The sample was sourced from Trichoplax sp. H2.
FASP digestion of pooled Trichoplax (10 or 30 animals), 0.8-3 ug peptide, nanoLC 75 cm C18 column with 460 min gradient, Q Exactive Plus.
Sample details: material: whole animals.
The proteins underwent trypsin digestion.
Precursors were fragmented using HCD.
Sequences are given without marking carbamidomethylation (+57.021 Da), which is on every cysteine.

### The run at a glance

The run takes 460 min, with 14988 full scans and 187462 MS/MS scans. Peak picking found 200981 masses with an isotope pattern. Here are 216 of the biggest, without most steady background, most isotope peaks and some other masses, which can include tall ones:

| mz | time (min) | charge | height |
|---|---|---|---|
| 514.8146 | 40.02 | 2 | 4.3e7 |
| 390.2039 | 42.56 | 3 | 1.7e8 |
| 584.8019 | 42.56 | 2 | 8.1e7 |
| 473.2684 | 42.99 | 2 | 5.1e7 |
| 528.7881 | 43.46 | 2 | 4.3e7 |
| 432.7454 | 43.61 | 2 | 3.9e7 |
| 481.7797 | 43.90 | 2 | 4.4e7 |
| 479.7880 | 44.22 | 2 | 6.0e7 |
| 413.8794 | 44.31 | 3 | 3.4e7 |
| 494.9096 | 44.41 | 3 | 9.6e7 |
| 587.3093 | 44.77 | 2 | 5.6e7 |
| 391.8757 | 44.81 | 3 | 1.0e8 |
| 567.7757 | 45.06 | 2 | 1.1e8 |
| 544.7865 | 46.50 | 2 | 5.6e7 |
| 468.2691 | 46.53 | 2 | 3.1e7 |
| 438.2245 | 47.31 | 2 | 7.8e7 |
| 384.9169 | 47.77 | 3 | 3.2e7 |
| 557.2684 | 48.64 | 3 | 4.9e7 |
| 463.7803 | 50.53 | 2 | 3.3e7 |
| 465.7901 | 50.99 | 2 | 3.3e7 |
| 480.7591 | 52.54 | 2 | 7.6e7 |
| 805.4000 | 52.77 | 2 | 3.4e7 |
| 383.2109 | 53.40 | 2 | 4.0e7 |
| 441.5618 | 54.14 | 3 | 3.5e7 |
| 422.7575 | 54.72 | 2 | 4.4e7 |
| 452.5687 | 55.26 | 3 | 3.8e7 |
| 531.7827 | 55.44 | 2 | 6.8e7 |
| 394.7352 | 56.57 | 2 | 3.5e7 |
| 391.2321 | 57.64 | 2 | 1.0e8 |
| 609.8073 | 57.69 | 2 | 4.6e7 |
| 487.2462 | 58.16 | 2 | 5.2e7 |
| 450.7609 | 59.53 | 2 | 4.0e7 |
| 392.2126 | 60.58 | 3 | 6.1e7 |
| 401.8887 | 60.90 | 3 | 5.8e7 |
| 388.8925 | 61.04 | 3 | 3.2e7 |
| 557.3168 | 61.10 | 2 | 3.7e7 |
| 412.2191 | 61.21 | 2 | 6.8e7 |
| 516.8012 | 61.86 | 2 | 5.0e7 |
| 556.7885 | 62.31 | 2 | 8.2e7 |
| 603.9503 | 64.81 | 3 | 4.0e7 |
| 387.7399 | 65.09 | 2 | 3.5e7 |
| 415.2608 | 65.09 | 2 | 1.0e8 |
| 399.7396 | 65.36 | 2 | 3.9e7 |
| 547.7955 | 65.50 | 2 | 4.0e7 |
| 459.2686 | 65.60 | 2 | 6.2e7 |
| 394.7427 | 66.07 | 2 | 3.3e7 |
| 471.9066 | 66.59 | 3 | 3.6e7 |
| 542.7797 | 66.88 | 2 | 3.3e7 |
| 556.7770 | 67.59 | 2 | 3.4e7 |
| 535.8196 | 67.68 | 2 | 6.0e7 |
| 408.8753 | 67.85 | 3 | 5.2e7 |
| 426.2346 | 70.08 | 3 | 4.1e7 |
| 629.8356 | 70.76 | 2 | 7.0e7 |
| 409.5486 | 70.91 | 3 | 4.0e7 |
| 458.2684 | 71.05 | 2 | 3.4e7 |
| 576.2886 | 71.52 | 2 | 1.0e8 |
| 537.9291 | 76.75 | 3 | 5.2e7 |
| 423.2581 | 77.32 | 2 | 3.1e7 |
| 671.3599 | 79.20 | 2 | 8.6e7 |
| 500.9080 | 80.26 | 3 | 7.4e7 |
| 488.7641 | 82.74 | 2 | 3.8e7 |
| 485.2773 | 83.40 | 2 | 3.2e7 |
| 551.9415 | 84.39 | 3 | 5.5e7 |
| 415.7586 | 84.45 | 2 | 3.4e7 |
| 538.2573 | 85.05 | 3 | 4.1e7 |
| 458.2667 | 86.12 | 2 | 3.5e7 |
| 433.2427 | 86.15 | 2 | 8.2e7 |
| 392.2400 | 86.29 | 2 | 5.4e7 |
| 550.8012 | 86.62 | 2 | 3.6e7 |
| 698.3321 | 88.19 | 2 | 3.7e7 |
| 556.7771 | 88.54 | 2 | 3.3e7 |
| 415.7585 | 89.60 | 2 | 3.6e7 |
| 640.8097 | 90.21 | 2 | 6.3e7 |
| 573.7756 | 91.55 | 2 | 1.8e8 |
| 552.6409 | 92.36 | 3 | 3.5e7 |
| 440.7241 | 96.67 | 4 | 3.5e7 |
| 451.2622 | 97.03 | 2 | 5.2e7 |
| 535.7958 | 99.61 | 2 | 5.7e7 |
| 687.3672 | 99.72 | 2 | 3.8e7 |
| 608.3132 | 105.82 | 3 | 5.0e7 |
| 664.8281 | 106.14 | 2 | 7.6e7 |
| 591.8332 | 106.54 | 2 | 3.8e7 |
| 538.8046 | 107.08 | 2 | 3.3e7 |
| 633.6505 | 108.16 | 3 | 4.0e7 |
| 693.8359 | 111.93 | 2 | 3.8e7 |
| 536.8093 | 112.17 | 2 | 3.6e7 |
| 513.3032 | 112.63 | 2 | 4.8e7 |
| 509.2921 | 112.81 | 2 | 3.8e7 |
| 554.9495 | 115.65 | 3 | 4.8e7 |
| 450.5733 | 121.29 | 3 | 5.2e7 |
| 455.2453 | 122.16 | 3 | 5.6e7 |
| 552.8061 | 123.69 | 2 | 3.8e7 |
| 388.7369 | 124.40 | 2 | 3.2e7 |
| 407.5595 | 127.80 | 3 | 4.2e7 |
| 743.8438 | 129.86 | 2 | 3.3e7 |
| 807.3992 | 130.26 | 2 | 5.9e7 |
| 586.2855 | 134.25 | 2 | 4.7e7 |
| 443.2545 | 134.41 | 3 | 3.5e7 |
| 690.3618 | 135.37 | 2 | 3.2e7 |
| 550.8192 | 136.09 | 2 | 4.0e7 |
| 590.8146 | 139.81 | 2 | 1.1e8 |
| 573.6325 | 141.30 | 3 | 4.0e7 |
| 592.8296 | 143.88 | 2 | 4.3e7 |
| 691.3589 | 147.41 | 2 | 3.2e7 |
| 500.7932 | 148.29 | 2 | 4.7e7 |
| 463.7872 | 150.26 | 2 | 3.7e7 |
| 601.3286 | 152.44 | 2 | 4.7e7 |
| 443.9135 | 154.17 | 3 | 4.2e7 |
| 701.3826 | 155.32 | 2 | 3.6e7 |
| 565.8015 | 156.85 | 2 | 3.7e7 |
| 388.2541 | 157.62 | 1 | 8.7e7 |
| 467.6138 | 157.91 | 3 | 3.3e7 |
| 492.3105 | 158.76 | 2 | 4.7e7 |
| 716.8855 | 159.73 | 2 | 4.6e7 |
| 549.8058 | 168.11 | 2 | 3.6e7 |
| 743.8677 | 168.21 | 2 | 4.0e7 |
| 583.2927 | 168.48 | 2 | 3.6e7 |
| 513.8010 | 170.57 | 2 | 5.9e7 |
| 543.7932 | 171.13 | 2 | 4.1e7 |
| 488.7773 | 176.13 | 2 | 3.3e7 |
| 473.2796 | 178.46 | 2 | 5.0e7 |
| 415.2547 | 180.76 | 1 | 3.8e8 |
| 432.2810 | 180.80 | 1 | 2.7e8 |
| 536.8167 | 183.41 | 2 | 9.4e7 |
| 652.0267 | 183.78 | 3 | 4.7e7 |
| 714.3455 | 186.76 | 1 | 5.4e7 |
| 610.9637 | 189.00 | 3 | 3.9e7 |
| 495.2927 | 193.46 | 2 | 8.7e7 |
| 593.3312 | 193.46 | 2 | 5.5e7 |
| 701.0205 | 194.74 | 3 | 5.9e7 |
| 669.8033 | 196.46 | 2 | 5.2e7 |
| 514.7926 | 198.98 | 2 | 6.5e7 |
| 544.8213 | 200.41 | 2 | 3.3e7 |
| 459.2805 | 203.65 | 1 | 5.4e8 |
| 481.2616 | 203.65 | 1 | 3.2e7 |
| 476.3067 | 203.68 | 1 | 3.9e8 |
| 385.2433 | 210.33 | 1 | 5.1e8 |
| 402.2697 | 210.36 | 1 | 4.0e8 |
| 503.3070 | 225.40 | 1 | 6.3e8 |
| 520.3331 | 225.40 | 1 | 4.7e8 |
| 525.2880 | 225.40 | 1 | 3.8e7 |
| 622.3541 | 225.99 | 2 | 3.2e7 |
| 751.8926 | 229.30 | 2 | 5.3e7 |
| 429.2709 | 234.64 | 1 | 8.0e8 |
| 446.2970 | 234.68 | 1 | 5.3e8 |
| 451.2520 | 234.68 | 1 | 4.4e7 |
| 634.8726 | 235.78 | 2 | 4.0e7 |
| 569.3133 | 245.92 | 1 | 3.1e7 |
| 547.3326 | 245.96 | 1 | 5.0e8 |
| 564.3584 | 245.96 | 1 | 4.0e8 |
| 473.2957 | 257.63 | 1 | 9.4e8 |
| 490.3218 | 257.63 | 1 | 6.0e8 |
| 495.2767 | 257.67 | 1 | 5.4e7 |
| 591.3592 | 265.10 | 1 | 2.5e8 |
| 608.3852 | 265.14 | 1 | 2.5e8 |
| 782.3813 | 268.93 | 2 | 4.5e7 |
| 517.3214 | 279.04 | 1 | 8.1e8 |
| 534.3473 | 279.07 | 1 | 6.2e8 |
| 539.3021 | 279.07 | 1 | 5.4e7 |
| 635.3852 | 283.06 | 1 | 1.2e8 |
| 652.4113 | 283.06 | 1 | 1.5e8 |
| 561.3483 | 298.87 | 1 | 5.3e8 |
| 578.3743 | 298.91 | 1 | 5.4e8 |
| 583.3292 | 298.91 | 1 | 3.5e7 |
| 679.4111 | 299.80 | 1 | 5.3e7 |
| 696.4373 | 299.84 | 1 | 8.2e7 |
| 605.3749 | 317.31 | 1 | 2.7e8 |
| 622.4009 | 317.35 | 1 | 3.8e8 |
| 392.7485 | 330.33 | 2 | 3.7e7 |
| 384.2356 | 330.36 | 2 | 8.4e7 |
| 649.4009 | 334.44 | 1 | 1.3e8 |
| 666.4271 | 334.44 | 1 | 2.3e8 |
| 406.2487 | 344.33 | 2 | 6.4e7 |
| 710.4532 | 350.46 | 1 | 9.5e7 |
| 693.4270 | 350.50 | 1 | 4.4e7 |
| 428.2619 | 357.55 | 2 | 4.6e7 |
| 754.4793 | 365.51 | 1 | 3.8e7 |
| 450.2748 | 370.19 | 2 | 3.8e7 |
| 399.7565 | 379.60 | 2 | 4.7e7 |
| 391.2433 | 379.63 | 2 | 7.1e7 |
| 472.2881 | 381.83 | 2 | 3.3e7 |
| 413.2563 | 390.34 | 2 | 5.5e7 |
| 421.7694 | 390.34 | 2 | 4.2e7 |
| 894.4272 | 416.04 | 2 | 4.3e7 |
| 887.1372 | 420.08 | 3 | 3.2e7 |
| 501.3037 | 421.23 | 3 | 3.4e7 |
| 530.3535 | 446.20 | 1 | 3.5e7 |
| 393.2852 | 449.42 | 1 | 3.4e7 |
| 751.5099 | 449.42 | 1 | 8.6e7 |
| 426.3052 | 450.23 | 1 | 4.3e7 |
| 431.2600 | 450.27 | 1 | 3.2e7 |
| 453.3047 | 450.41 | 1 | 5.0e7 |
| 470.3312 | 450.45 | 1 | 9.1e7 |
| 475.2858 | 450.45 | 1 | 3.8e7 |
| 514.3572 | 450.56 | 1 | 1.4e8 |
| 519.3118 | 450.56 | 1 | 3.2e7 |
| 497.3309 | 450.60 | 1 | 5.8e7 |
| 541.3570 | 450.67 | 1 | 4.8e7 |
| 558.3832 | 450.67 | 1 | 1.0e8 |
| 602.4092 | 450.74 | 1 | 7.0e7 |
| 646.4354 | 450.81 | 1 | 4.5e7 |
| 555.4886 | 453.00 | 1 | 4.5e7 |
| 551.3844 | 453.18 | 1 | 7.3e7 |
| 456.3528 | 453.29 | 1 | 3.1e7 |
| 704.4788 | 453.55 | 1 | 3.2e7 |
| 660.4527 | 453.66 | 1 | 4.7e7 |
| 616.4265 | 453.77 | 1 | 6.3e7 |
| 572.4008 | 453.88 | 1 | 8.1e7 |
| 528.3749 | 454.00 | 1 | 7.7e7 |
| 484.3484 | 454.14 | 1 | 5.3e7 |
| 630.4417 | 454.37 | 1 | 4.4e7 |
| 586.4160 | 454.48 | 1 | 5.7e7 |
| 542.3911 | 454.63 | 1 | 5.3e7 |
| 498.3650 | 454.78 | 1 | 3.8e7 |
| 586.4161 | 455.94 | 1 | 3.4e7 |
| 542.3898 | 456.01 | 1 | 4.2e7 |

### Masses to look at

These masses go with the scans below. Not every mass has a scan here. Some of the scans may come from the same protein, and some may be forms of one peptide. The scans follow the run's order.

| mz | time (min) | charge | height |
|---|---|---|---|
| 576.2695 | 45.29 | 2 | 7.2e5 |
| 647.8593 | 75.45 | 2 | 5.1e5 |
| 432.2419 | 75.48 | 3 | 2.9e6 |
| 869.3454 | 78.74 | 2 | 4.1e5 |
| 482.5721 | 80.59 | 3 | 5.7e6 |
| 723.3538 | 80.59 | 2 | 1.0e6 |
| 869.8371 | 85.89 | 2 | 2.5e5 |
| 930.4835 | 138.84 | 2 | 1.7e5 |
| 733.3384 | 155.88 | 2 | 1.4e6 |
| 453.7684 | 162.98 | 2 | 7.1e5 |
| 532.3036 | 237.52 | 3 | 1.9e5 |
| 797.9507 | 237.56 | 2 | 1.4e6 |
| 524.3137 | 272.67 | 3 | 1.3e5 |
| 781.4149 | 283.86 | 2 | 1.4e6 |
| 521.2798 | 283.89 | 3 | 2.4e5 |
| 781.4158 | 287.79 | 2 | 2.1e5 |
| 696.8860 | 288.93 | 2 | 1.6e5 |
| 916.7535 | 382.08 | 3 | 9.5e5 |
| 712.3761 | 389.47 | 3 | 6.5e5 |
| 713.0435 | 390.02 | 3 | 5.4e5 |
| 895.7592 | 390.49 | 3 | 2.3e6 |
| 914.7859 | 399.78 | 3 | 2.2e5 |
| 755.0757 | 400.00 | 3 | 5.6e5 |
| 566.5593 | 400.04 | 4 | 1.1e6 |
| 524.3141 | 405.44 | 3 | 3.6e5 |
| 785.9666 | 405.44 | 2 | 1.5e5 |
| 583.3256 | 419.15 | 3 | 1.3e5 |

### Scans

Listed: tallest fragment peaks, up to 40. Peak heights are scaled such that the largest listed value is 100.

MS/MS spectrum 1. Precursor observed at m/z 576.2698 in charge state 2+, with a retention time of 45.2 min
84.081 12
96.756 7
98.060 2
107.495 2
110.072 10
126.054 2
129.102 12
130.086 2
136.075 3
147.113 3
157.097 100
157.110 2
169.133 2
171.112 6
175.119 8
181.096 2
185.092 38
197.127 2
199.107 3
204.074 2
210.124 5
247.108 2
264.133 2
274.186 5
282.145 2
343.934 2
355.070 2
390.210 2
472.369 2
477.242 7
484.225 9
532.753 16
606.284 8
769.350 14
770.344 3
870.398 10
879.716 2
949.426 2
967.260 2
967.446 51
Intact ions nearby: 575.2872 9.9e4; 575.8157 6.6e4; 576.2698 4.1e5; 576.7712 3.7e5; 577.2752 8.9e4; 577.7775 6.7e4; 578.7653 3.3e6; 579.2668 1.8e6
Assignments: y1 (175.12), y4 (390.21), y5 (477.24), y6 (606.28), y7 (769.35), y8 (870.40), y9 (967.45), y9^2+ (484.23), y10^2+ (532.75), b2 (185.09), b3 (282.15), y1-H2O (157.11), b3-H2O (264.13), a2 (157.10), int. PT-CO (171.11), int. PT-H2O (181.10), int. PT (199.11), Y immonium (136.08)
Best hit: SPPTYESGGTR [confident]
Protein: Choline/carnitine acyltransferase domain-containing protein (TRIADDRAFT_20587, B3RP88, Trichoplax adhaerens)

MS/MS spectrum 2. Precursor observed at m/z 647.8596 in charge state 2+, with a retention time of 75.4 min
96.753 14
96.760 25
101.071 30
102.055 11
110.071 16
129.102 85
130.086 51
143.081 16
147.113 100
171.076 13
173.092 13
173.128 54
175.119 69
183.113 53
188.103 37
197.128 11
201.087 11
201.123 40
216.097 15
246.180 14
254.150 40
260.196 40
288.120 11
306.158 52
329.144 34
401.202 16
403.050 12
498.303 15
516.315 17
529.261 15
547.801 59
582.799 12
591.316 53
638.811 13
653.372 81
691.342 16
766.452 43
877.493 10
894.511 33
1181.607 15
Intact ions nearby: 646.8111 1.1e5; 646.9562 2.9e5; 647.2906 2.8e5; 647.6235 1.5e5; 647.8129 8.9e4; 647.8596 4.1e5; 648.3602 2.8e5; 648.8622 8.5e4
Assignments: y1 (147.11), y2 (260.20), y4 (516.32), y5 (653.37), y6 (766.45), y7 (894.51), y9^2+ (547.80), y10^2+ (591.32), b2 (201.12), b4 (401.20), b5 (529.26), y1-H2O (129.10), y1-NH3 (130.09), y4-H2O (498.30), y7-NH3 (877.49), y10-NH3^2+ (582.80), b2-H2O (183.11), b3-H2O (254.15), a2 (173.13), int. AE-CO (173.09), int. AE (201.09), int. SAE (288.12), int. AEQ (329.14), Q immonium (101.07), E immonium (102.06), H immonium (110.07)
Best hit: ISAEQIHQQLK [confident]
Protein: Choline/carnitine acyltransferase domain-containing protein (TRIADDRAFT_20587, B3RP88, Trichoplax adhaerens)

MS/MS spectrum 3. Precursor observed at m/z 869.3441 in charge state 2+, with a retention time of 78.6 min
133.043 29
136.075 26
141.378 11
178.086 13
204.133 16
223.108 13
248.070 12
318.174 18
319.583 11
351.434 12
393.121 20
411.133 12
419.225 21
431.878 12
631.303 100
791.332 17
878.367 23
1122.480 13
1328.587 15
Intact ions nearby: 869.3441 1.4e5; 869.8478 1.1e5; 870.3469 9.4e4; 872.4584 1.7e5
Assignments: y2 (204.13), y3 (318.17), y4 (419.23), y6 (631.30), y7 (791.33), y8 (878.37), b3 (411.13), b3-H2O (393.12), a2 (223.11), int. SC (248.07), C(cam) immonium (133.04), Y immonium (136.08)
Best hit: YSCSTFNSCPDTNGK [confident]
Protein: Choline/carnitine acyltransferase domain-containing protein (TRIADDRAFT_20587, B3RP88, Trichoplax adhaerens)

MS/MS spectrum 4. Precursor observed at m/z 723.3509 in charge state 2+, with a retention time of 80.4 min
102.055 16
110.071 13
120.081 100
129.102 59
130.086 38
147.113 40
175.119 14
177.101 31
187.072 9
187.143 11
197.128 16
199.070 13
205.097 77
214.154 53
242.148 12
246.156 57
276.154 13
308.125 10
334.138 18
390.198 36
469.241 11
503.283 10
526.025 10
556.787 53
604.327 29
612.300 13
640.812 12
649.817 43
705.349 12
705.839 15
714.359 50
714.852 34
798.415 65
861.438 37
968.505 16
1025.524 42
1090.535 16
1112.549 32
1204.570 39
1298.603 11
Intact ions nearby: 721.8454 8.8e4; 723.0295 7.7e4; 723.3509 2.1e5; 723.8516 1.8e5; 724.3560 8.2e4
Assignments: y1 (147.11), y2 (276.15), y3 (390.20), y4 (503.28), y5 (604.33), y7 (798.42), y9 (968.51), y10 (1025.52), y11^2+ (556.79), y13^2+ (649.82), b2 (205.10), b3 (334.14), y1-H2O (129.10), y1-NH3 (130.09), y12-H2O^2+ (612.30), y13-H2O^2+ (640.81), a2 (177.10), int. GE (187.07), E immonium (102.06), H immonium (110.07), F immonium (120.08)
Best hit: FGESGGIGHTLNEK [probable]
Protein: Choline/carnitine acyltransferase domain-containing protein (TRIADDRAFT_20587, B3RP88, Trichoplax adhaerens)

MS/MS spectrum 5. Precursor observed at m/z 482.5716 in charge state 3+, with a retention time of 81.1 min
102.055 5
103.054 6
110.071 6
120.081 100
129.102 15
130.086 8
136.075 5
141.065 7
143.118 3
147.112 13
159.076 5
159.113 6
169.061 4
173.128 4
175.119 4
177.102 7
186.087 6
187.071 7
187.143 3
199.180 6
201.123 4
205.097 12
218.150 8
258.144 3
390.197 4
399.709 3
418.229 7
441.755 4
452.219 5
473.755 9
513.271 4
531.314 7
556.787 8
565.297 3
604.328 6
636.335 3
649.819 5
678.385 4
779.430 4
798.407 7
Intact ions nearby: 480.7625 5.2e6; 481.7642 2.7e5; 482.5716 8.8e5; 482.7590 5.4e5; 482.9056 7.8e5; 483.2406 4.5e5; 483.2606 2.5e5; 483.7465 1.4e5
Same neutral mass as scan 4, in a different charge state. Recurring here: scan 4's b2, y1, y3, y5, y7, y11^2+ and y13^2+.
Assignments: y1 (147.11), y3 (390.20), y5 (604.33), y7 (798.41), y7^2+ (399.71), y10^2+ (513.27), y11^2+ (556.79), y13^2+ (649.82), b2 (205.10), y1-H2O (129.10), y1-NH3 (130.09), y2-H2O (258.14), a2 (177.10), int. GE-CO (159.08), int. GE-H2O (169.06), int. GE (187.07), E immonium (102.06), H immonium (110.07), F immonium (120.08)
Best hit: FGESGGIGHTLNEK [confident]
Protein: Choline/carnitine acyltransferase domain-containing protein (TRIADDRAFT_20587, B3RP88, Trichoplax adhaerens)

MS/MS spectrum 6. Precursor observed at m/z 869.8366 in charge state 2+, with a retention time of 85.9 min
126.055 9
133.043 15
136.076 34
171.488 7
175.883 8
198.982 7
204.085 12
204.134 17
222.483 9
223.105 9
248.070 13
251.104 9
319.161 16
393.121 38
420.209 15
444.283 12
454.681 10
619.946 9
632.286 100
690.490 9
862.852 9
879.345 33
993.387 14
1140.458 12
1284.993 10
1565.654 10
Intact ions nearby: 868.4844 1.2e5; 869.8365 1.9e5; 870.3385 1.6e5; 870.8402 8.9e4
Against scan 3, the neutral mass is about 0.98 Da heavier. Recurring here: that scan's y2. Moved by the same mass: scan 3's y3 to 319.16, y4 to 420.21, y6 to 632.29, y8 to 879.35.
Assignments: y2 (204.13), y3 (319.16), y4 (420.21), y6 (632.29), y8 (879.35), y9 (993.39), y10 (1140.46), b2 (251.10), b3-H2O (393.12), a2 (223.11), int. SC (248.07), C(cam) immonium (133.04), Y immonium (136.08)
Best hit: YSCSTFNSCPDTN(deam)GK [confident]
Protein: Choline/carnitine acyltransferase domain-containing protein (TRIADDRAFT_20587, B3RP88, Trichoplax adhaerens)

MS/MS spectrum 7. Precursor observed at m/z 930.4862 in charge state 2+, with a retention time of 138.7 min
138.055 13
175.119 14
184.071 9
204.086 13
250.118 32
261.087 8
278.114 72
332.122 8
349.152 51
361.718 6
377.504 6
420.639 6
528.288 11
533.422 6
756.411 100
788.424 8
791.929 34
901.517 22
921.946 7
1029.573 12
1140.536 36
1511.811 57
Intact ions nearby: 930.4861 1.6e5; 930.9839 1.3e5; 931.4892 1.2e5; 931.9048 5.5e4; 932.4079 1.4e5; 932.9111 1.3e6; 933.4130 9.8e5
Assignments: y1 (175.12), y6 (788.42), y7 (901.52), y8 (1029.57), y13 (1511.81), y13^2+ (756.41), y14^2+ (791.93), b2 (278.11), b3 (349.15), b2-NH3 (261.09), b3-NH3 (332.12), a2 (250.12)
Best hit: NYAPASNLQLNEEIKR [probable]
Protein: Aminotransferase class I/classII domain-containing protein (TRIADDRAFT_60599, B3S8N2, Trichoplax adhaerens)

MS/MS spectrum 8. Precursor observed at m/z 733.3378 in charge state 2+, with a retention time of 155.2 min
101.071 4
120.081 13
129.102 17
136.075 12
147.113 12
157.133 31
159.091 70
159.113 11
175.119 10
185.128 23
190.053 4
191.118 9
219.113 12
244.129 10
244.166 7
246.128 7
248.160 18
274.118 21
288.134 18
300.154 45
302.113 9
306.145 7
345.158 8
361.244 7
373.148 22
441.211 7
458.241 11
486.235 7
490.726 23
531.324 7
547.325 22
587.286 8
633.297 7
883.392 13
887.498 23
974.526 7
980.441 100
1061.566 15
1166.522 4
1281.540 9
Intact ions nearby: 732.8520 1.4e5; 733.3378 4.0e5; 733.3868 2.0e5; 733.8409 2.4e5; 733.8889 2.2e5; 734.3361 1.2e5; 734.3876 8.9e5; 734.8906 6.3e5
Assignments: y1 (175.12), y5 (633.30), y7 (883.39), y8 (980.44), y8^2+ (490.73), y9 (1166.52), y10 (1281.54), b2 (185.13), b3 (300.15), b4 (486.24), a2 (157.13), a4 (458.24), int. DW-CO (274.12), int. DW (302.11), Q immonium (101.07), Y immonium (136.08), W immonium (159.09)
Best hit: AIDWPSYSNQER [confident]
Protein: Choline/carnitine acyltransferase domain-containing protein (TRIADDRAFT_20587, B3RP88, Trichoplax adhaerens)

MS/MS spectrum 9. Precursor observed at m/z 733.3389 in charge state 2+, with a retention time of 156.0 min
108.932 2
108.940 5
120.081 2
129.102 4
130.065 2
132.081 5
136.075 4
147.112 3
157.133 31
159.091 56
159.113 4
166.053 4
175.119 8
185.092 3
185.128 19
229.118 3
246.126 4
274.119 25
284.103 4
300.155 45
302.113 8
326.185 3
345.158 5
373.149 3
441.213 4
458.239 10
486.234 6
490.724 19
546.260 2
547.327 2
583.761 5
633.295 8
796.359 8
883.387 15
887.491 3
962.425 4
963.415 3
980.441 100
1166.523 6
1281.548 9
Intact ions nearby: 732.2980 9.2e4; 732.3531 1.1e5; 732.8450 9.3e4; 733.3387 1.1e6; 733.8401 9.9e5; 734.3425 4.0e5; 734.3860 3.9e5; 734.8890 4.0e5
Same precursor as scan 8. Shared peaks include that scan's b4, y1, y5, y7, y8, y8^2+, y9 and y10.
Assignments: y1 (175.12), y4 (546.26), y5 (633.30), y6 (796.36), y7 (883.39), y8 (980.44), y8^2+ (490.72), y9 (1166.52), y9^2+ (583.76), y10 (1281.55), b2 (185.13), b3 (300.16), b4 (486.23), y8-H2O (962.43), y8-NH3 (963.42), a2 (157.13), a4 (458.24), int. PS (185.09), int. ID (229.12), int. DW-CO (274.12), int. DW (302.11), Y immonium (136.08), W immonium (159.09)
Best hit: AIDWPSYSNQER [confident]
Protein: Choline/carnitine acyltransferase domain-containing protein (TRIADDRAFT_20587, B3RP88, Trichoplax adhaerens)

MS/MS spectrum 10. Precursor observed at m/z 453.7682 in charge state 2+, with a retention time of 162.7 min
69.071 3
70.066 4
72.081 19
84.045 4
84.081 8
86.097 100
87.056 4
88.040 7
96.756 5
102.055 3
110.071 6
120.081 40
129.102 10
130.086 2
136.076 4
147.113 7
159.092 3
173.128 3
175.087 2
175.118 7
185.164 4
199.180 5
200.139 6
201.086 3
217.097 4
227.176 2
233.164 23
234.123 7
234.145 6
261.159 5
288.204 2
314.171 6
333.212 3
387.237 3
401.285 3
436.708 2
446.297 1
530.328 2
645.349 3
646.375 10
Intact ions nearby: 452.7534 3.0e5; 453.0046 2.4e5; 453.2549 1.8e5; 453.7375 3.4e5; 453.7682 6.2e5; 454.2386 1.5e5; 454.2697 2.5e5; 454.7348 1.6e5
Assignments: y1 (147.11), y2 (234.15), y3 (333.21), y4 (446.30), y6 (646.38), b2 (261.16), y1-H2O (129.10), y1-NH3 (130.09), a2 (233.16), int. AE (201.09), int. AEL (314.17), V immonium (72.08), E-H2O immonium (84.05), K-NH3 immonium (84.08), L/I immonium (86.10), E immonium (102.06), F immonium (120.08)
Best hit: LFAELVSK [confident]
Protein: Choline/carnitine acyltransferase domain-containing protein (TRIADDRAFT_20587, B3RP88, Trichoplax adhaerens)

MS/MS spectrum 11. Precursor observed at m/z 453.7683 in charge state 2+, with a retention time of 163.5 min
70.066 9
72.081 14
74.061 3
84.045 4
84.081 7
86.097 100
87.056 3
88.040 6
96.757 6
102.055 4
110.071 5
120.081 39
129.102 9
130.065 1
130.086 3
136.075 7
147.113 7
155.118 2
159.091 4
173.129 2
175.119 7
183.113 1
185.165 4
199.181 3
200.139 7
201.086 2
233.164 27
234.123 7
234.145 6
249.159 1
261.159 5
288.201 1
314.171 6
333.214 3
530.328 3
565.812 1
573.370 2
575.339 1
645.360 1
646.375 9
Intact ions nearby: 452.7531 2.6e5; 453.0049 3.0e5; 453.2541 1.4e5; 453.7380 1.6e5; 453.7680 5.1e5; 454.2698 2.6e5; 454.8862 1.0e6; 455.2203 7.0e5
The same precursor as scan 10. The peaks in common include scan 10's b2, y1, y2, y3 and y6.
Assignments: y1 (147.11), y2 (234.15), y3 (333.21), y5 (575.34), y6 (646.38), b2 (261.16), y1-H2O (129.10), y1-NH3 (130.09), a2 (233.16), int. AE (201.09), int. AEL (314.17), V immonium (72.08), E-H2O immonium (84.05), K-NH3 immonium (84.08), L/I immonium (86.10), E immonium (102.06), F immonium (120.08)
Best hit: LFAELVSK [confident]
Protein: Choline/carnitine acyltransferase domain-containing protein (TRIADDRAFT_20587, B3RP88, Trichoplax adhaerens)

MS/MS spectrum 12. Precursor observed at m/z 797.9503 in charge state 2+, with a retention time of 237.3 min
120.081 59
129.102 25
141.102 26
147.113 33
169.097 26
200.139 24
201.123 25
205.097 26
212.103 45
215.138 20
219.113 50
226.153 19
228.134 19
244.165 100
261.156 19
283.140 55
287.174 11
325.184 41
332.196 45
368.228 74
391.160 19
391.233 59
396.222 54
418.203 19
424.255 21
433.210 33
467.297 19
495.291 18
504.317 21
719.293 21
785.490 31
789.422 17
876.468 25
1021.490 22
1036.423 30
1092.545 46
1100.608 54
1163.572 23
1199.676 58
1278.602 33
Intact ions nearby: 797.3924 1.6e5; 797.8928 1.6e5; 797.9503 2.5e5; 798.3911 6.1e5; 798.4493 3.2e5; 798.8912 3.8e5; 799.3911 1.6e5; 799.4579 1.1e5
Assignments: y1 (147.11), y2 (244.17), y3 (391.23), y4 (504.32), y7 (785.49), y10 (1100.61), y11 (1199.68), b2 (169.10), b3 (283.14), b4 (396.22), b5 (495.29), y1-H2O (129.10), y2-H2O (226.15), a2 (141.10), a4 (368.23), a5 (467.30), int. NI-CO (200.14), int. PN (212.10), int. NI (228.13), int. PNI (325.18), int. PNIV (424.26), F immonium (120.08)
Best hit: APNIVNSNPAIIFPK [confident]
Protein: Choline/carnitine acyltransferase domain-containing protein (TRIADDRAFT_20587, B3RP88, Trichoplax adhaerens)
Looks chimeric with: FGIDASESDVDTIVK (2+, m/z 798.39): b2 (205.10), b4 (433.21), y8 (876.47), y10 (1092.55), y11 (1163.57), y12 (1278.60)

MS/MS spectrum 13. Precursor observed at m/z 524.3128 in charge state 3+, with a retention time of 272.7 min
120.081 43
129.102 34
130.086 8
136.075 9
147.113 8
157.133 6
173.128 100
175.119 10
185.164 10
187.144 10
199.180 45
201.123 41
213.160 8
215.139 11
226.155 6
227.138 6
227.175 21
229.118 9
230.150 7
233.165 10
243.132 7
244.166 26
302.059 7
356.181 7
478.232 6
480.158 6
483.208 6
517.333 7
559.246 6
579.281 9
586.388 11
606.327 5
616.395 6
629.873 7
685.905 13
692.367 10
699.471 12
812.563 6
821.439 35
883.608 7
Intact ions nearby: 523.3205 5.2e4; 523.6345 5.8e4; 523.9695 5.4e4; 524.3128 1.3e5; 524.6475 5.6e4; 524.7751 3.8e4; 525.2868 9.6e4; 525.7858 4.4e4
Assignments: y1 (147.11), y2 (244.17), y5 (586.39), y6 (699.47), y7 (812.56), y8 (883.61), y12^2+ (685.91), b2 (201.12), y1-H2O (129.10), y1-NH3 (130.09), y2-H2O (226.16), y2-NH3 (227.14), a2 (173.13)
Best hit: SLLDMQALLLTKPK [confident]
Protein: Choline/carnitine acyltransferase domain-containing protein (TRIADDRAFT_20587, B3RP88, Trichoplax adhaerens)

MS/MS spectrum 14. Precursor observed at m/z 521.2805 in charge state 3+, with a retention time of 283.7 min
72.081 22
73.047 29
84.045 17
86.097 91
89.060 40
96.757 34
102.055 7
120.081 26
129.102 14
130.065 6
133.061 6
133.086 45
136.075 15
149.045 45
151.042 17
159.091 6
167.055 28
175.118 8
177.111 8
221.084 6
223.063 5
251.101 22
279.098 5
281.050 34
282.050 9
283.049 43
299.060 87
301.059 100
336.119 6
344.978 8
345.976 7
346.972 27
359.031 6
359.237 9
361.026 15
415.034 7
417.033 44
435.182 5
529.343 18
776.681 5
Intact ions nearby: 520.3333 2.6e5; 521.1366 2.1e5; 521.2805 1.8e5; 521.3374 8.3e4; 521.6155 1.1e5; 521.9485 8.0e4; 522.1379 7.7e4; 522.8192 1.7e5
Assignments: y1 (175.12), y3 (359.24), y5 (529.34), b2 (279.10), b3 (336.12), b4 (435.18), a2 (251.10), V immonium (72.08), E-H2O immonium (84.05), L/I immonium (86.10), E immonium (102.06), Y immonium (136.08)
Best hit: DYGVLLEDQGIALR [probable]
Protein: thioredoxin-dependent peroxiredoxin (TRIADDRAFT_27372, B3S1P8, Trichoplax adhaerens)

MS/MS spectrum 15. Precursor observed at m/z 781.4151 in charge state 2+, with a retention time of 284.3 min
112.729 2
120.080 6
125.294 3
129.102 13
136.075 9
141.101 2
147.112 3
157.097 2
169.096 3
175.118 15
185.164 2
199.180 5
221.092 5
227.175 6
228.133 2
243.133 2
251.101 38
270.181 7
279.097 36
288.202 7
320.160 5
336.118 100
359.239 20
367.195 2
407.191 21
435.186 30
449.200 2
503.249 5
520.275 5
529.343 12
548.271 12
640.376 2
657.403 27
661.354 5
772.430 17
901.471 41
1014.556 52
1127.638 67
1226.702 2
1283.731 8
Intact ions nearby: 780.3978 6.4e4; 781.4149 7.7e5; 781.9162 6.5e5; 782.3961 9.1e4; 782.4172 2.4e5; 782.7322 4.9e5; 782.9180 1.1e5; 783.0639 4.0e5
The same neutral mass as scan 14, at another charge. Shared peaks include that scan's b2, b3, b4, y1, y3 and y5.
Assignments: y1 (175.12), y2 (288.20), y3 (359.24), y5 (529.34), y6 (657.40), y7 (772.43), y8 (901.47), y9 (1014.56), y10 (1127.64), y11 (1226.70), y12 (1283.73), b2 (279.10), b3 (336.12), b4 (435.19), b5 (548.27), b6 (661.35), y6-NH3 (640.38), a2 (251.10), a4 (407.19), a5 (520.28), int. GV-CO (129.10), int. GV (157.10), int. LL-CO (199.18), int. YG (221.09), int. LL (227.18), int. LE (243.13), int. GVL (270.18), int. YGV (320.16), Y immonium (136.08)
Best hit: DYGVLLEDQGIALR [confident]
Protein: thioredoxin-dependent peroxiredoxin (TRIADDRAFT_27372, B3S1P8, Trichoplax adhaerens)

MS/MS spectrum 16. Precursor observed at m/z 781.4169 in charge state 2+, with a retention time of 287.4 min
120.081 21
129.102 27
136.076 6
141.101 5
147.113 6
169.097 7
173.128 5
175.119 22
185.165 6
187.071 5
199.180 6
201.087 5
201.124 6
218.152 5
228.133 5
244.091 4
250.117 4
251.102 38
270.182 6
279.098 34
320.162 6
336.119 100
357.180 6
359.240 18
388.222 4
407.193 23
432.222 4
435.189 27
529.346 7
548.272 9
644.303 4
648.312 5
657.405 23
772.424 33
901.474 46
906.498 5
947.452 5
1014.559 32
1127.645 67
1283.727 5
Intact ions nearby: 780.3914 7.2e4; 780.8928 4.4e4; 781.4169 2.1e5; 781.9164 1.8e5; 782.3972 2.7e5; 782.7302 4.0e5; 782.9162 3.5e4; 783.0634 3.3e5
The same neutral mass as scan 14, at another charge, but 4 min later. Recurring here: that scan's b2, b3, b4, y1, y3 and y5.
Assignments: y1 (175.12), y3 (359.24), y5 (529.35), y6 (657.41), y7 (772.42), y8 (901.47), y9 (1014.56), y10 (1127.65), y12 (1283.73), b2 (279.10), b3 (336.12), b4 (435.19), b5 (548.27), a2 (251.10), a4 (407.19), int. DQ (244.09), int. GVL (270.18), int. YGV (320.16), Y immonium (136.08)
Best hit: DYGVLLEDQGIALR [confident]
Protein: thioredoxin-dependent peroxiredoxin (TRIADDRAFT_27372, B3S1P8, Trichoplax adhaerens)

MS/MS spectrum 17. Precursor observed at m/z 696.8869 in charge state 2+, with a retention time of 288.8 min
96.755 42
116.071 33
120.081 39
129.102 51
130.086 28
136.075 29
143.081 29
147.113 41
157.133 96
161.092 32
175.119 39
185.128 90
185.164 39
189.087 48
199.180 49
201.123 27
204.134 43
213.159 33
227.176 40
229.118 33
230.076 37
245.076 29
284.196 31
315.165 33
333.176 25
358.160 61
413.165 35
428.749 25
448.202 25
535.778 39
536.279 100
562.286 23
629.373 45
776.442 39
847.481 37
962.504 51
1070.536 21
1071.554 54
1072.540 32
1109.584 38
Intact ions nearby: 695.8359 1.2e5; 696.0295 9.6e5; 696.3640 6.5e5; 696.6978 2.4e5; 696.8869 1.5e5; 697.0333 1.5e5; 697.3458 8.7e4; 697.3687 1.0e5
Assignments: y1 (175.12), y6 (629.37), y7 (776.44), y8 (847.48), y9 (962.50), b2 (185.13), b3 (284.20), a2 (157.13), F immonium (120.08)
Best hit: AIVFDAFGANLVR [confident]
Protein: Choline/carnitine acyltransferase domain-containing protein (TRIADDRAFT_20587, B3RP88, Trichoplax adhaerens)

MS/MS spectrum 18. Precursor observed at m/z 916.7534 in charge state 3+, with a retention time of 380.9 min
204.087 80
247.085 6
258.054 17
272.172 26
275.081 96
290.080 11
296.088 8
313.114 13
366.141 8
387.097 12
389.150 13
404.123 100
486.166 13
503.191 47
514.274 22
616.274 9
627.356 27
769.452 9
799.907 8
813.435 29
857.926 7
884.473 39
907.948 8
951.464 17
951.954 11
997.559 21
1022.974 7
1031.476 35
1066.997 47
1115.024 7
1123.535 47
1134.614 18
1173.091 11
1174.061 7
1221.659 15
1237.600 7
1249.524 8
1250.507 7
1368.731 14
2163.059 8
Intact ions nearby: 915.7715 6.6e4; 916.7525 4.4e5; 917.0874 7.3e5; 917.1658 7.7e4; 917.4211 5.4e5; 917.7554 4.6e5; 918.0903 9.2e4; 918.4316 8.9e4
Assignments: y2 (272.17), y4 (514.27), y5 (627.36), y6 (813.44), y7 (884.47), y8 (997.56), y9 (1134.61), y10 (1221.66), y11 (1368.73), y13^2+ (799.91), y15^2+ (907.95), y16^2+ (951.46), y17^2+ (1031.48), y18^2+ (1067.00), y19^2+ (1123.54), y21^2+ (1237.60), b2 (275.08), b3 (404.12), b4 (503.19), b5 (616.27), y17-NH3^2+ (1022.97), y19-NH3^2+ (1115.02), b2-NH3 (258.05), b3-NH3 (387.10), b4-NH3 (486.17), a2 (247.09), int. CE (290.08), int. CEV (389.15)
Best hit: NCEVIACSTDTEFSHLAWINQPR [confident]
Protein: thioredoxin-dependent peroxiredoxin (TRIADDRAFT_27372, B3S1P8, Trichoplax adhaerens)

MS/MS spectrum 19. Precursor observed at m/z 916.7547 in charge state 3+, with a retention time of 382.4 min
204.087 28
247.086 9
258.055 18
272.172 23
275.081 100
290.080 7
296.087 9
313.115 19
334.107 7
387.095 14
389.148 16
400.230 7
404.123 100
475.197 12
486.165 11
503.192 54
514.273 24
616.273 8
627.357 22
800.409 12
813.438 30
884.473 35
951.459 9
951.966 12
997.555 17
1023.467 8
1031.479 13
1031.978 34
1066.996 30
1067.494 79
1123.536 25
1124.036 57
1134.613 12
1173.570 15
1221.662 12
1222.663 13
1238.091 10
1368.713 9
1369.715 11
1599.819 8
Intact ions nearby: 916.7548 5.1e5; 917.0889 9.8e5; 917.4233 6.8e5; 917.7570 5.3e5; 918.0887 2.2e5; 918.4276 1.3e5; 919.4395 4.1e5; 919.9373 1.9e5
The same precursor as scan 18, but 2 min later. Shared peaks include scan 18's y7, y8, y9, y11, y16^2+, y17^2+, y18^2+ and y19^2+.
Assignments: y2 (272.17), y3 (400.23), y4 (514.27), y5 (627.36), y6 (813.44), y7 (884.47), y8 (997.56), y9 (1134.61), y11 (1368.71), y16^2+ (951.46), y17^2+ (1031.48), y18^2+ (1067.00), y19^2+ (1123.54), b2 (275.08), b3 (404.12), b4 (503.19), b5 (616.27), b2-NH3 (258.06), b3-NH3 (387.10), b4-NH3 (486.17), a2 (247.09), a4 (475.20), int. CE (290.08), int. CEV (389.15), y16^2+ isotope (951.97), y19^2+ isotope (1124.04), y11 isotope (1369.72)
Best hit: NCEVIACSTDTEFSHLAWINQPR [confident]
Protein: thioredoxin-dependent peroxiredoxin (TRIADDRAFT_27372, B3S1P8, Trichoplax adhaerens)

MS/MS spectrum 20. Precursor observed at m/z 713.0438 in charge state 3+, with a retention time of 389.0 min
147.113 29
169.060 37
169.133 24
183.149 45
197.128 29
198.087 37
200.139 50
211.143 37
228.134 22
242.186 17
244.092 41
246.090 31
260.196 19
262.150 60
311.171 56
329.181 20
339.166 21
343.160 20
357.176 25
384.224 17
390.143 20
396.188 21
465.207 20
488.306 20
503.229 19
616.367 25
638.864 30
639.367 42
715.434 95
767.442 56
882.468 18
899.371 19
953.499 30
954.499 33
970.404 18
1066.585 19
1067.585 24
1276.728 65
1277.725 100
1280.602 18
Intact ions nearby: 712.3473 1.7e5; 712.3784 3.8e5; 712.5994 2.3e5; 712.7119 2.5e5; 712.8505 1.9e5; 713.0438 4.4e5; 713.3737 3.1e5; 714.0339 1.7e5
Assignments: y1 (147.11), y7 (767.44), y7^2+ (384.22), y8 (882.47), y9 (953.50), y10 (1066.59), y12 (1276.73), y12^2+ (638.86), b3 (244.09), b4 (357.18), y2-H2O (200.14), b2-H2O (169.06), b4-H2O (339.17), b5-H2O (396.19), a4 (329.18), int. GGL (228.13), int. GSMN (390.14), y12^2+ isotope (639.37), y9 isotope (954.50), y10 isotope (1067.59), y12 isotope (1277.73)
Best hit: EGGLGSMNIPILADPTHTLAK picked at isotope +2 [probable]
Protein: thioredoxin-dependent peroxiredoxin (TRIADDRAFT_27372, B3S1P8, Trichoplax adhaerens)

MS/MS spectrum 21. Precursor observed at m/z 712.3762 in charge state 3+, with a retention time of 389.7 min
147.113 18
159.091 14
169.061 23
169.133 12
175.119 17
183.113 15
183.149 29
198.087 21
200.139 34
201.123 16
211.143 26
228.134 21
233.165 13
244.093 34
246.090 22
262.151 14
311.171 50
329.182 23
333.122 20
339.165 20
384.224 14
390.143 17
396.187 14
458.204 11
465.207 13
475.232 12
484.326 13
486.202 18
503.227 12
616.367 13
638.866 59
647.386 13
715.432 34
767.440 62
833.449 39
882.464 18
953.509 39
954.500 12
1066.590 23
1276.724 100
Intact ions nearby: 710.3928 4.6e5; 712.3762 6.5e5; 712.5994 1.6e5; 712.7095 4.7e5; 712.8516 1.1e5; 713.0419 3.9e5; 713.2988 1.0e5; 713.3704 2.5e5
Assignments: y1 (147.11), y7 (767.44), y7^2+ (384.22), y8 (882.46), y9 (953.51), y10 (1066.59), y12 (1276.72), y12^2+ (638.87), b3 (244.09), y2-H2O (200.14), y2-NH3 (201.12), b2-H2O (169.06), b4-H2O (339.17), b5-H2O (396.19), int. IP-CO (183.15), int. IP (211.14), int. NI (228.13), int. MN (246.09), int. SMN (333.12), int. GSMN (390.14)
Best hit: EGGLGSMNIPILADPTHTLAK [probable]
Protein: thioredoxin-dependent peroxiredoxin (TRIADDRAFT_27372, B3S1P8, Trichoplax adhaerens)

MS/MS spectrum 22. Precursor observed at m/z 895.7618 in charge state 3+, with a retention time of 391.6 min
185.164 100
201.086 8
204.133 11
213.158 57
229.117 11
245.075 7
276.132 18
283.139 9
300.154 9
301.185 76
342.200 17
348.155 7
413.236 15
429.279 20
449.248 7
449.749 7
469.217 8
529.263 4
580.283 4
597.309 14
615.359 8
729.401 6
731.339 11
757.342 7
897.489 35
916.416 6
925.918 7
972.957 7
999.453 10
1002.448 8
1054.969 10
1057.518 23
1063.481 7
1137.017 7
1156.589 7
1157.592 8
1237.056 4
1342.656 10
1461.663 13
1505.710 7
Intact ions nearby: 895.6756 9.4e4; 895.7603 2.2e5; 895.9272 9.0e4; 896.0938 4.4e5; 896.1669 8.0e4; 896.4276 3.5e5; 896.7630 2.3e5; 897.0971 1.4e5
Assignments: y2 (204.13), y3 (301.19), y4 (429.28), y5 (615.36), y6 (729.40), y8 (897.49), y8^2+ (449.25), y9 (1057.52), y9^2+ (529.26), y10 (1156.59), y12 (1342.66), y13 (1505.71), y16^2+ (925.92), y17^2+ (999.45), y18^2+ (1063.48), y19^2+ (1137.02), y21^2+ (1237.06), b2 (213.16), b3 (342.20), b4 (413.24), y18-NH3^2+ (1054.97), a2 (185.16), int. EA (201.09), int. VE (229.12), int. DE (245.08), int. FQ (276.13), int. PAN (283.14), int. VEA (300.15), int. EAF (348.16), int. PANW (469.22), int. PANWK (597.31), y8^2+ isotope (449.75), y10 isotope (1157.59)
Best hit: LVEAFQFTDEYGEVCPANWKPGK [confident]
Protein: thioredoxin-dependent peroxiredoxin (TRIADDRAFT_27372, B3S1P8, Trichoplax adhaerens)

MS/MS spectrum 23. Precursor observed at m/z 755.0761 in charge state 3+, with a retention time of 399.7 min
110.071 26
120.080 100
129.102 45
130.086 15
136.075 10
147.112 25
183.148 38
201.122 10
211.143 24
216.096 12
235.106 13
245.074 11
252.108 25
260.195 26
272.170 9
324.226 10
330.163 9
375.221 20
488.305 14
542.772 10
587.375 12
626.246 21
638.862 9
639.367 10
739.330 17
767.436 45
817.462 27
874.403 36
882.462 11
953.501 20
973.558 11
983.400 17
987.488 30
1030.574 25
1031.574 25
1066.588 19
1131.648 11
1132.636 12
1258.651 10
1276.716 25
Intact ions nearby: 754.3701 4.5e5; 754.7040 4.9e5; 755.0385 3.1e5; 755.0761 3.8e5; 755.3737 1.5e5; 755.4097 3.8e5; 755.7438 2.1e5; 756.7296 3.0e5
Against scan 21, this peptide measures about 128.10 Da heavier. Shared peaks include scan 21's y1, y7, y8, y9, y10, y12 and y12^2+.
Assignments: y1 (147.11), y7 (767.44), y8 (882.46), y9 (953.50), y10 (1066.59), y12 (1276.72), y12^2+ (638.86), b9 (874.40), b10 (987.49), b11^2+ (542.77), y1-H2O (129.10), y1-NH3 (130.09), y2-NH3 (201.12), int. IPI (324.23), H immonium (110.07), y12^2+ isotope (639.37)
Best hit: KEGGLGSMNIPILADPTHTLAK [probable]
Protein: thioredoxin-dependent peroxiredoxin (TRIADDRAFT_27372, B3S1P8, Trichoplax adhaerens)
Looks chimeric with: GGHSSEALEDFTGGVTEVIDLK (3+, m/z 754.37): b3 (252.11), y2 (260.20), y3 (375.22), y4 (488.31), y5 (587.38), b7 (626.25), b8 (739.33), y7 (817.46), b10 (983.40), y10 (1030.57)

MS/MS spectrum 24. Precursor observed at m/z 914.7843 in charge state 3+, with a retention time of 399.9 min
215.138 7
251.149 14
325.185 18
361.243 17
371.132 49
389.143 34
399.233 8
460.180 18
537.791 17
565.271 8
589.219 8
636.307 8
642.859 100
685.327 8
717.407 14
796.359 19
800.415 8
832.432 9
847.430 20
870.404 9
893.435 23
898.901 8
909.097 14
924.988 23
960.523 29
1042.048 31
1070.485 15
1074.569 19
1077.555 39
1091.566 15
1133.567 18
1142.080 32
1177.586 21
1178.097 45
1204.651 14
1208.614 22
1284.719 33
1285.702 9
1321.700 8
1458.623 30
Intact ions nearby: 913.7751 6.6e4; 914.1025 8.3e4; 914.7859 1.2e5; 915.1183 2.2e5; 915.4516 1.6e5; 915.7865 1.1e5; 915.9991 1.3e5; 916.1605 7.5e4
Assignments: y3 (361.24), y6 (717.41), y7 (832.43), y8 (960.52), y9 (1074.57), y9^2+ (537.79), y11 (1284.72), y11^2+ (642.86), y16^2+ (924.99), y18^2+ (1042.05), y19^2+ (1077.56), y20^2+ (1142.08), y21^2+ (1177.59), y22^3+ (847.43), b3 (389.14), b4 (460.18), b5 (589.22), b13 (1458.62), b19^2+ (1070.49), y20-NH3^2+ (1133.57), b3-H2O (371.13), p-NH3^3+ (909.10), int. TI (215.14), int. HL (251.15), int. PIN (325.19), y21^2+ isotope (1178.10)
Best hit: DSWAEAYAHLAQDPINKDNLETIK [confident]
Protein: Choline/carnitine acyltransferase domain-containing protein (TRIADDRAFT_20587, B3RP88, Trichoplax adhaerens)

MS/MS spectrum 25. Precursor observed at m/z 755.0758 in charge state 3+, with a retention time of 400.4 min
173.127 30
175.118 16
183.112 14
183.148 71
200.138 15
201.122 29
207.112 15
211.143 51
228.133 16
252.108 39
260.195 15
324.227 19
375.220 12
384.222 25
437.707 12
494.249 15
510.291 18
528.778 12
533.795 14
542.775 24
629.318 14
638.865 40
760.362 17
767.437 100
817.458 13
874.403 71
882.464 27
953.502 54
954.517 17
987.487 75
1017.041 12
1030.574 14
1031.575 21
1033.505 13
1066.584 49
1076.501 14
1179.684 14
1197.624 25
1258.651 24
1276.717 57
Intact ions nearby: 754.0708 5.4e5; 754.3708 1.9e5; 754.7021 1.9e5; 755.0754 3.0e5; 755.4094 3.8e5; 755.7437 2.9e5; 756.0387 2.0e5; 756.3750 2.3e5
The same precursor as scan 23. The peaks in common include scan 23's b10, b11^2+, y7, y8, y9, y10, y12 and y12^2+.
Assignments: y7 (767.44), y7^2+ (384.22), y8 (882.46), y9 (953.50), y10 (1066.58), y10^2+ (533.80), y12 (1276.72), y12^2+ (638.87), b7 (629.32), b8 (760.36), b9 (874.40), b9^2+ (437.71), b10 (987.49), b10^2+ (494.25), b11^2+ (542.78), b12 (1197.62), y2-H2O (200.14), y2-NH3 (201.12), y7-H2O^2+ (375.22), int. IP-CO (183.15), int. IP (211.14), int. NI (228.13), int. IPI (324.23), int. PILAD (510.29)
Best hit: KEGGLGSMNIPILADPTHTLAK [probable]
Protein: thioredoxin-dependent peroxiredoxin (TRIADDRAFT_27372, B3S1P8, Trichoplax adhaerens)

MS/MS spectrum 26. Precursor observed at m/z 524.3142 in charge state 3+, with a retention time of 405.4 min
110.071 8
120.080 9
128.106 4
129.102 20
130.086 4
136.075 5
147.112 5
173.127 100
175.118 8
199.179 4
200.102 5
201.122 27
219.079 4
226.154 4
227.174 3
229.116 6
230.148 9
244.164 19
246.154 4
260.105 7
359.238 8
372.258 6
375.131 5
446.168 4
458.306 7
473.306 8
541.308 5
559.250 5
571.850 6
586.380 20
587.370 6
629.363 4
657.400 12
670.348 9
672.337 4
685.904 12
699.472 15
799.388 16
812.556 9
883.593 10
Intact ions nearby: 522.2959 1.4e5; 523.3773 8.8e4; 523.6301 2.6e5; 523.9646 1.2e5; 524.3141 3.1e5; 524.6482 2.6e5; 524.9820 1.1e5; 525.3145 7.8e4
Same precursor as scan 13, but 133 min later. The peaks in common include that scan's b2, y1, y2, y6, y7, y8 and y12^2+.
Assignments: y1 (147.11), y2 (244.16), y3 (372.26), y4 (473.31), y6 (699.47), y7 (812.56), y8 (883.59), y10^2+ (571.85), y11^2+ (629.36), y12^2+ (685.90), b2 (201.12), y1-H2O (129.10), y1-NH3 (130.09), y2-H2O (226.15), a2 (173.13), int. LL-CO (199.18), int. QA (200.10), int. LL (227.17), int. LD (229.12), int. TK (230.15), int. MQ (260.11), int. DMQ (375.13), int. DMQA (446.17)
Best hit: SLLDMQALLLTKPK [confident]
Protein: Choline/carnitine acyltransferase domain-containing protein (TRIADDRAFT_20587, B3RP88, Trichoplax adhaerens)

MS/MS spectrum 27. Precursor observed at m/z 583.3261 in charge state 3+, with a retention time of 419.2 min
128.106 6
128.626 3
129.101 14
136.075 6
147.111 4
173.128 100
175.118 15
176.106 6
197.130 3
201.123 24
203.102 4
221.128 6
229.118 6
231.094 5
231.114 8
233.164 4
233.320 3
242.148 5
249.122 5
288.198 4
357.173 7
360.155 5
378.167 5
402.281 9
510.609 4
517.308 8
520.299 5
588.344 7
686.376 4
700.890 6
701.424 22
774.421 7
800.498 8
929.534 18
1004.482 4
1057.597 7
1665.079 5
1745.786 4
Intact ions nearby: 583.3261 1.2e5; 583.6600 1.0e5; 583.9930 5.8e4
Assignments: y1 (175.12), y3 (402.28), y4 (517.31), y5 (588.34), y6 (701.42), y7 (800.50), y8 (929.53), y9 (1057.60), y12^2+ (700.89), y13^2+ (774.42), b2 (201.12), y9-H2O^2+ (520.30), a2 (173.13), int. FT-CO (221.13), int. EV (229.12), int. FT-H2O (231.11), int. LQ (242.15), int. FT (249.12), int. QEV (357.17), int. FTE-H2O (360.16), int. FTE (378.17)
Best hit: SIFTELQEVLADVKR [confident]
Protein: TMC domain-containing protein (TRIADDRAFT_53748, B3RQ22, Trichoplax adhaerens)

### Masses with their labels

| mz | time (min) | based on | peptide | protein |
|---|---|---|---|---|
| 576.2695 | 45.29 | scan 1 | SPPTYESGGTR | Choline/carnitine acyltransferase domain-containing protein (B3RP88) |
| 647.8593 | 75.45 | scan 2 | ISAEQIHQQLK | Choline/carnitine acyltransferase domain-containing protein (B3RP88) |
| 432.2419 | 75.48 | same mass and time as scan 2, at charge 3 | ISAEQIHQQLK | Choline/carnitine acyltransferase domain-containing protein (B3RP88) |
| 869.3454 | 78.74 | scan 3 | YSCSTFNSCPDTNGK | Choline/carnitine acyltransferase domain-containing protein (B3RP88) |
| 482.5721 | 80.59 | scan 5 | FGESGGIGHTLNEK | Choline/carnitine acyltransferase domain-containing protein (B3RP88) |
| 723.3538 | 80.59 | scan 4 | FGESGGIGHTLNEK | Choline/carnitine acyltransferase domain-containing protein (B3RP88) |
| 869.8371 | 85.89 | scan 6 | YSCSTFNSCPDTN(deam)GK | Choline/carnitine acyltransferase domain-containing protein (B3RP88) |
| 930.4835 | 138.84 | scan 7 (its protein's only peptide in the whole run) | NYAPASNLQLNEEIKR | Aminotransferase class I/classII domain-containing protein (B3S8N2) (rests on one peptide) |
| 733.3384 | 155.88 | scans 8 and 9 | AIDWPSYSNQER | Choline/carnitine acyltransferase domain-containing protein (B3RP88) |
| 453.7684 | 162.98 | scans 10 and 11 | LFAELVSK | Choline/carnitine acyltransferase domain-containing protein (B3RP88) |
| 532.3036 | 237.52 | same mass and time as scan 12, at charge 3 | APNIVNSNPAIIFPK | Choline/carnitine acyltransferase domain-containing protein (B3RP88) |
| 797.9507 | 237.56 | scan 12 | APNIVNSNPAIIFPK | Choline/carnitine acyltransferase domain-containing protein (B3RP88) |
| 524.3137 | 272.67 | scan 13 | SLLDMQALLLTKPK | Choline/carnitine acyltransferase domain-containing protein (B3RP88) |
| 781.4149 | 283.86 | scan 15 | DYGVLLEDQGIALR | thioredoxin-dependent peroxiredoxin (B3S1P8) |
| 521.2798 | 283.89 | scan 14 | DYGVLLEDQGIALR | thioredoxin-dependent peroxiredoxin (B3S1P8) |
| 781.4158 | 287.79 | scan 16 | DYGVLLEDQGIALR | thioredoxin-dependent peroxiredoxin (B3S1P8) |
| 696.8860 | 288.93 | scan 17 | AIVFDAFGANLVR | Choline/carnitine acyltransferase domain-containing protein (B3RP88) |
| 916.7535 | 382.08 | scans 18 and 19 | NCEVIACSTDTEFSHLAWINQPR | thioredoxin-dependent peroxiredoxin (B3S1P8) |
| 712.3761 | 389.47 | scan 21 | EGGLGSMNIPILADPTHTLAK | thioredoxin-dependent peroxiredoxin (B3S1P8) |
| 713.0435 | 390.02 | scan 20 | EGGLGSMNIPILADPTHTLAK picked at isotope +2 | thioredoxin-dependent peroxiredoxin (B3S1P8) |
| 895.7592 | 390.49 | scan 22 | LVEAFQFTDEYGEVCPANWKPGK | thioredoxin-dependent peroxiredoxin (B3S1P8) |
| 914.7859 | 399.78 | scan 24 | DSWAEAYAHLAQDPINKDNLETIK | Choline/carnitine acyltransferase domain-containing protein (B3RP88) |
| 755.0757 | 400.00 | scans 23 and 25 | KEGGLGSMNIPILADPTHTLAK | thioredoxin-dependent peroxiredoxin (B3S1P8) |
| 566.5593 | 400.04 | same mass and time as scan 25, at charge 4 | KEGGLGSMNIPILADPTHTLAK | thioredoxin-dependent peroxiredoxin (B3S1P8) |
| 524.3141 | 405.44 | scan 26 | SLLDMQALLLTKPK | Choline/carnitine acyltransferase domain-containing protein (B3RP88) |
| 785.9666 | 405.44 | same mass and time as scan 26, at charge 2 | SLLDMQALLLTKPK | Choline/carnitine acyltransferase domain-containing protein (B3RP88) |
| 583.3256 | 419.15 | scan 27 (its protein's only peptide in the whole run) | SIFTELQEVLADVKR | TMC domain-containing protein (B3RQ22) (rests on one peptide) |

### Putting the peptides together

- Scans 1, 2, 3, 4, 5, 6, 8, 9, 10, 11, 12, 13, 17, 24 and 26: 10 peptides of Choline/carnitine acyltransferase domain-containing protein (TRIADDRAFT_20587, B3RP88, Trichoplax adhaerens). These scans cover residues 66-79, 105-119, 208-218, 240-263, 405-417, 442-452, 475-486 and 581-617 of its 618 residues.
- Scans 14, 15, 16, 18, 19, 20, 21, 22, 23 and 25: 5 peptides of thioredoxin-dependent peroxiredoxin (TRIADDRAFT_27372, B3S1P8, Trichoplax adhaerens). These scans cover residues 67-125 and 156-178 of its 195 residues.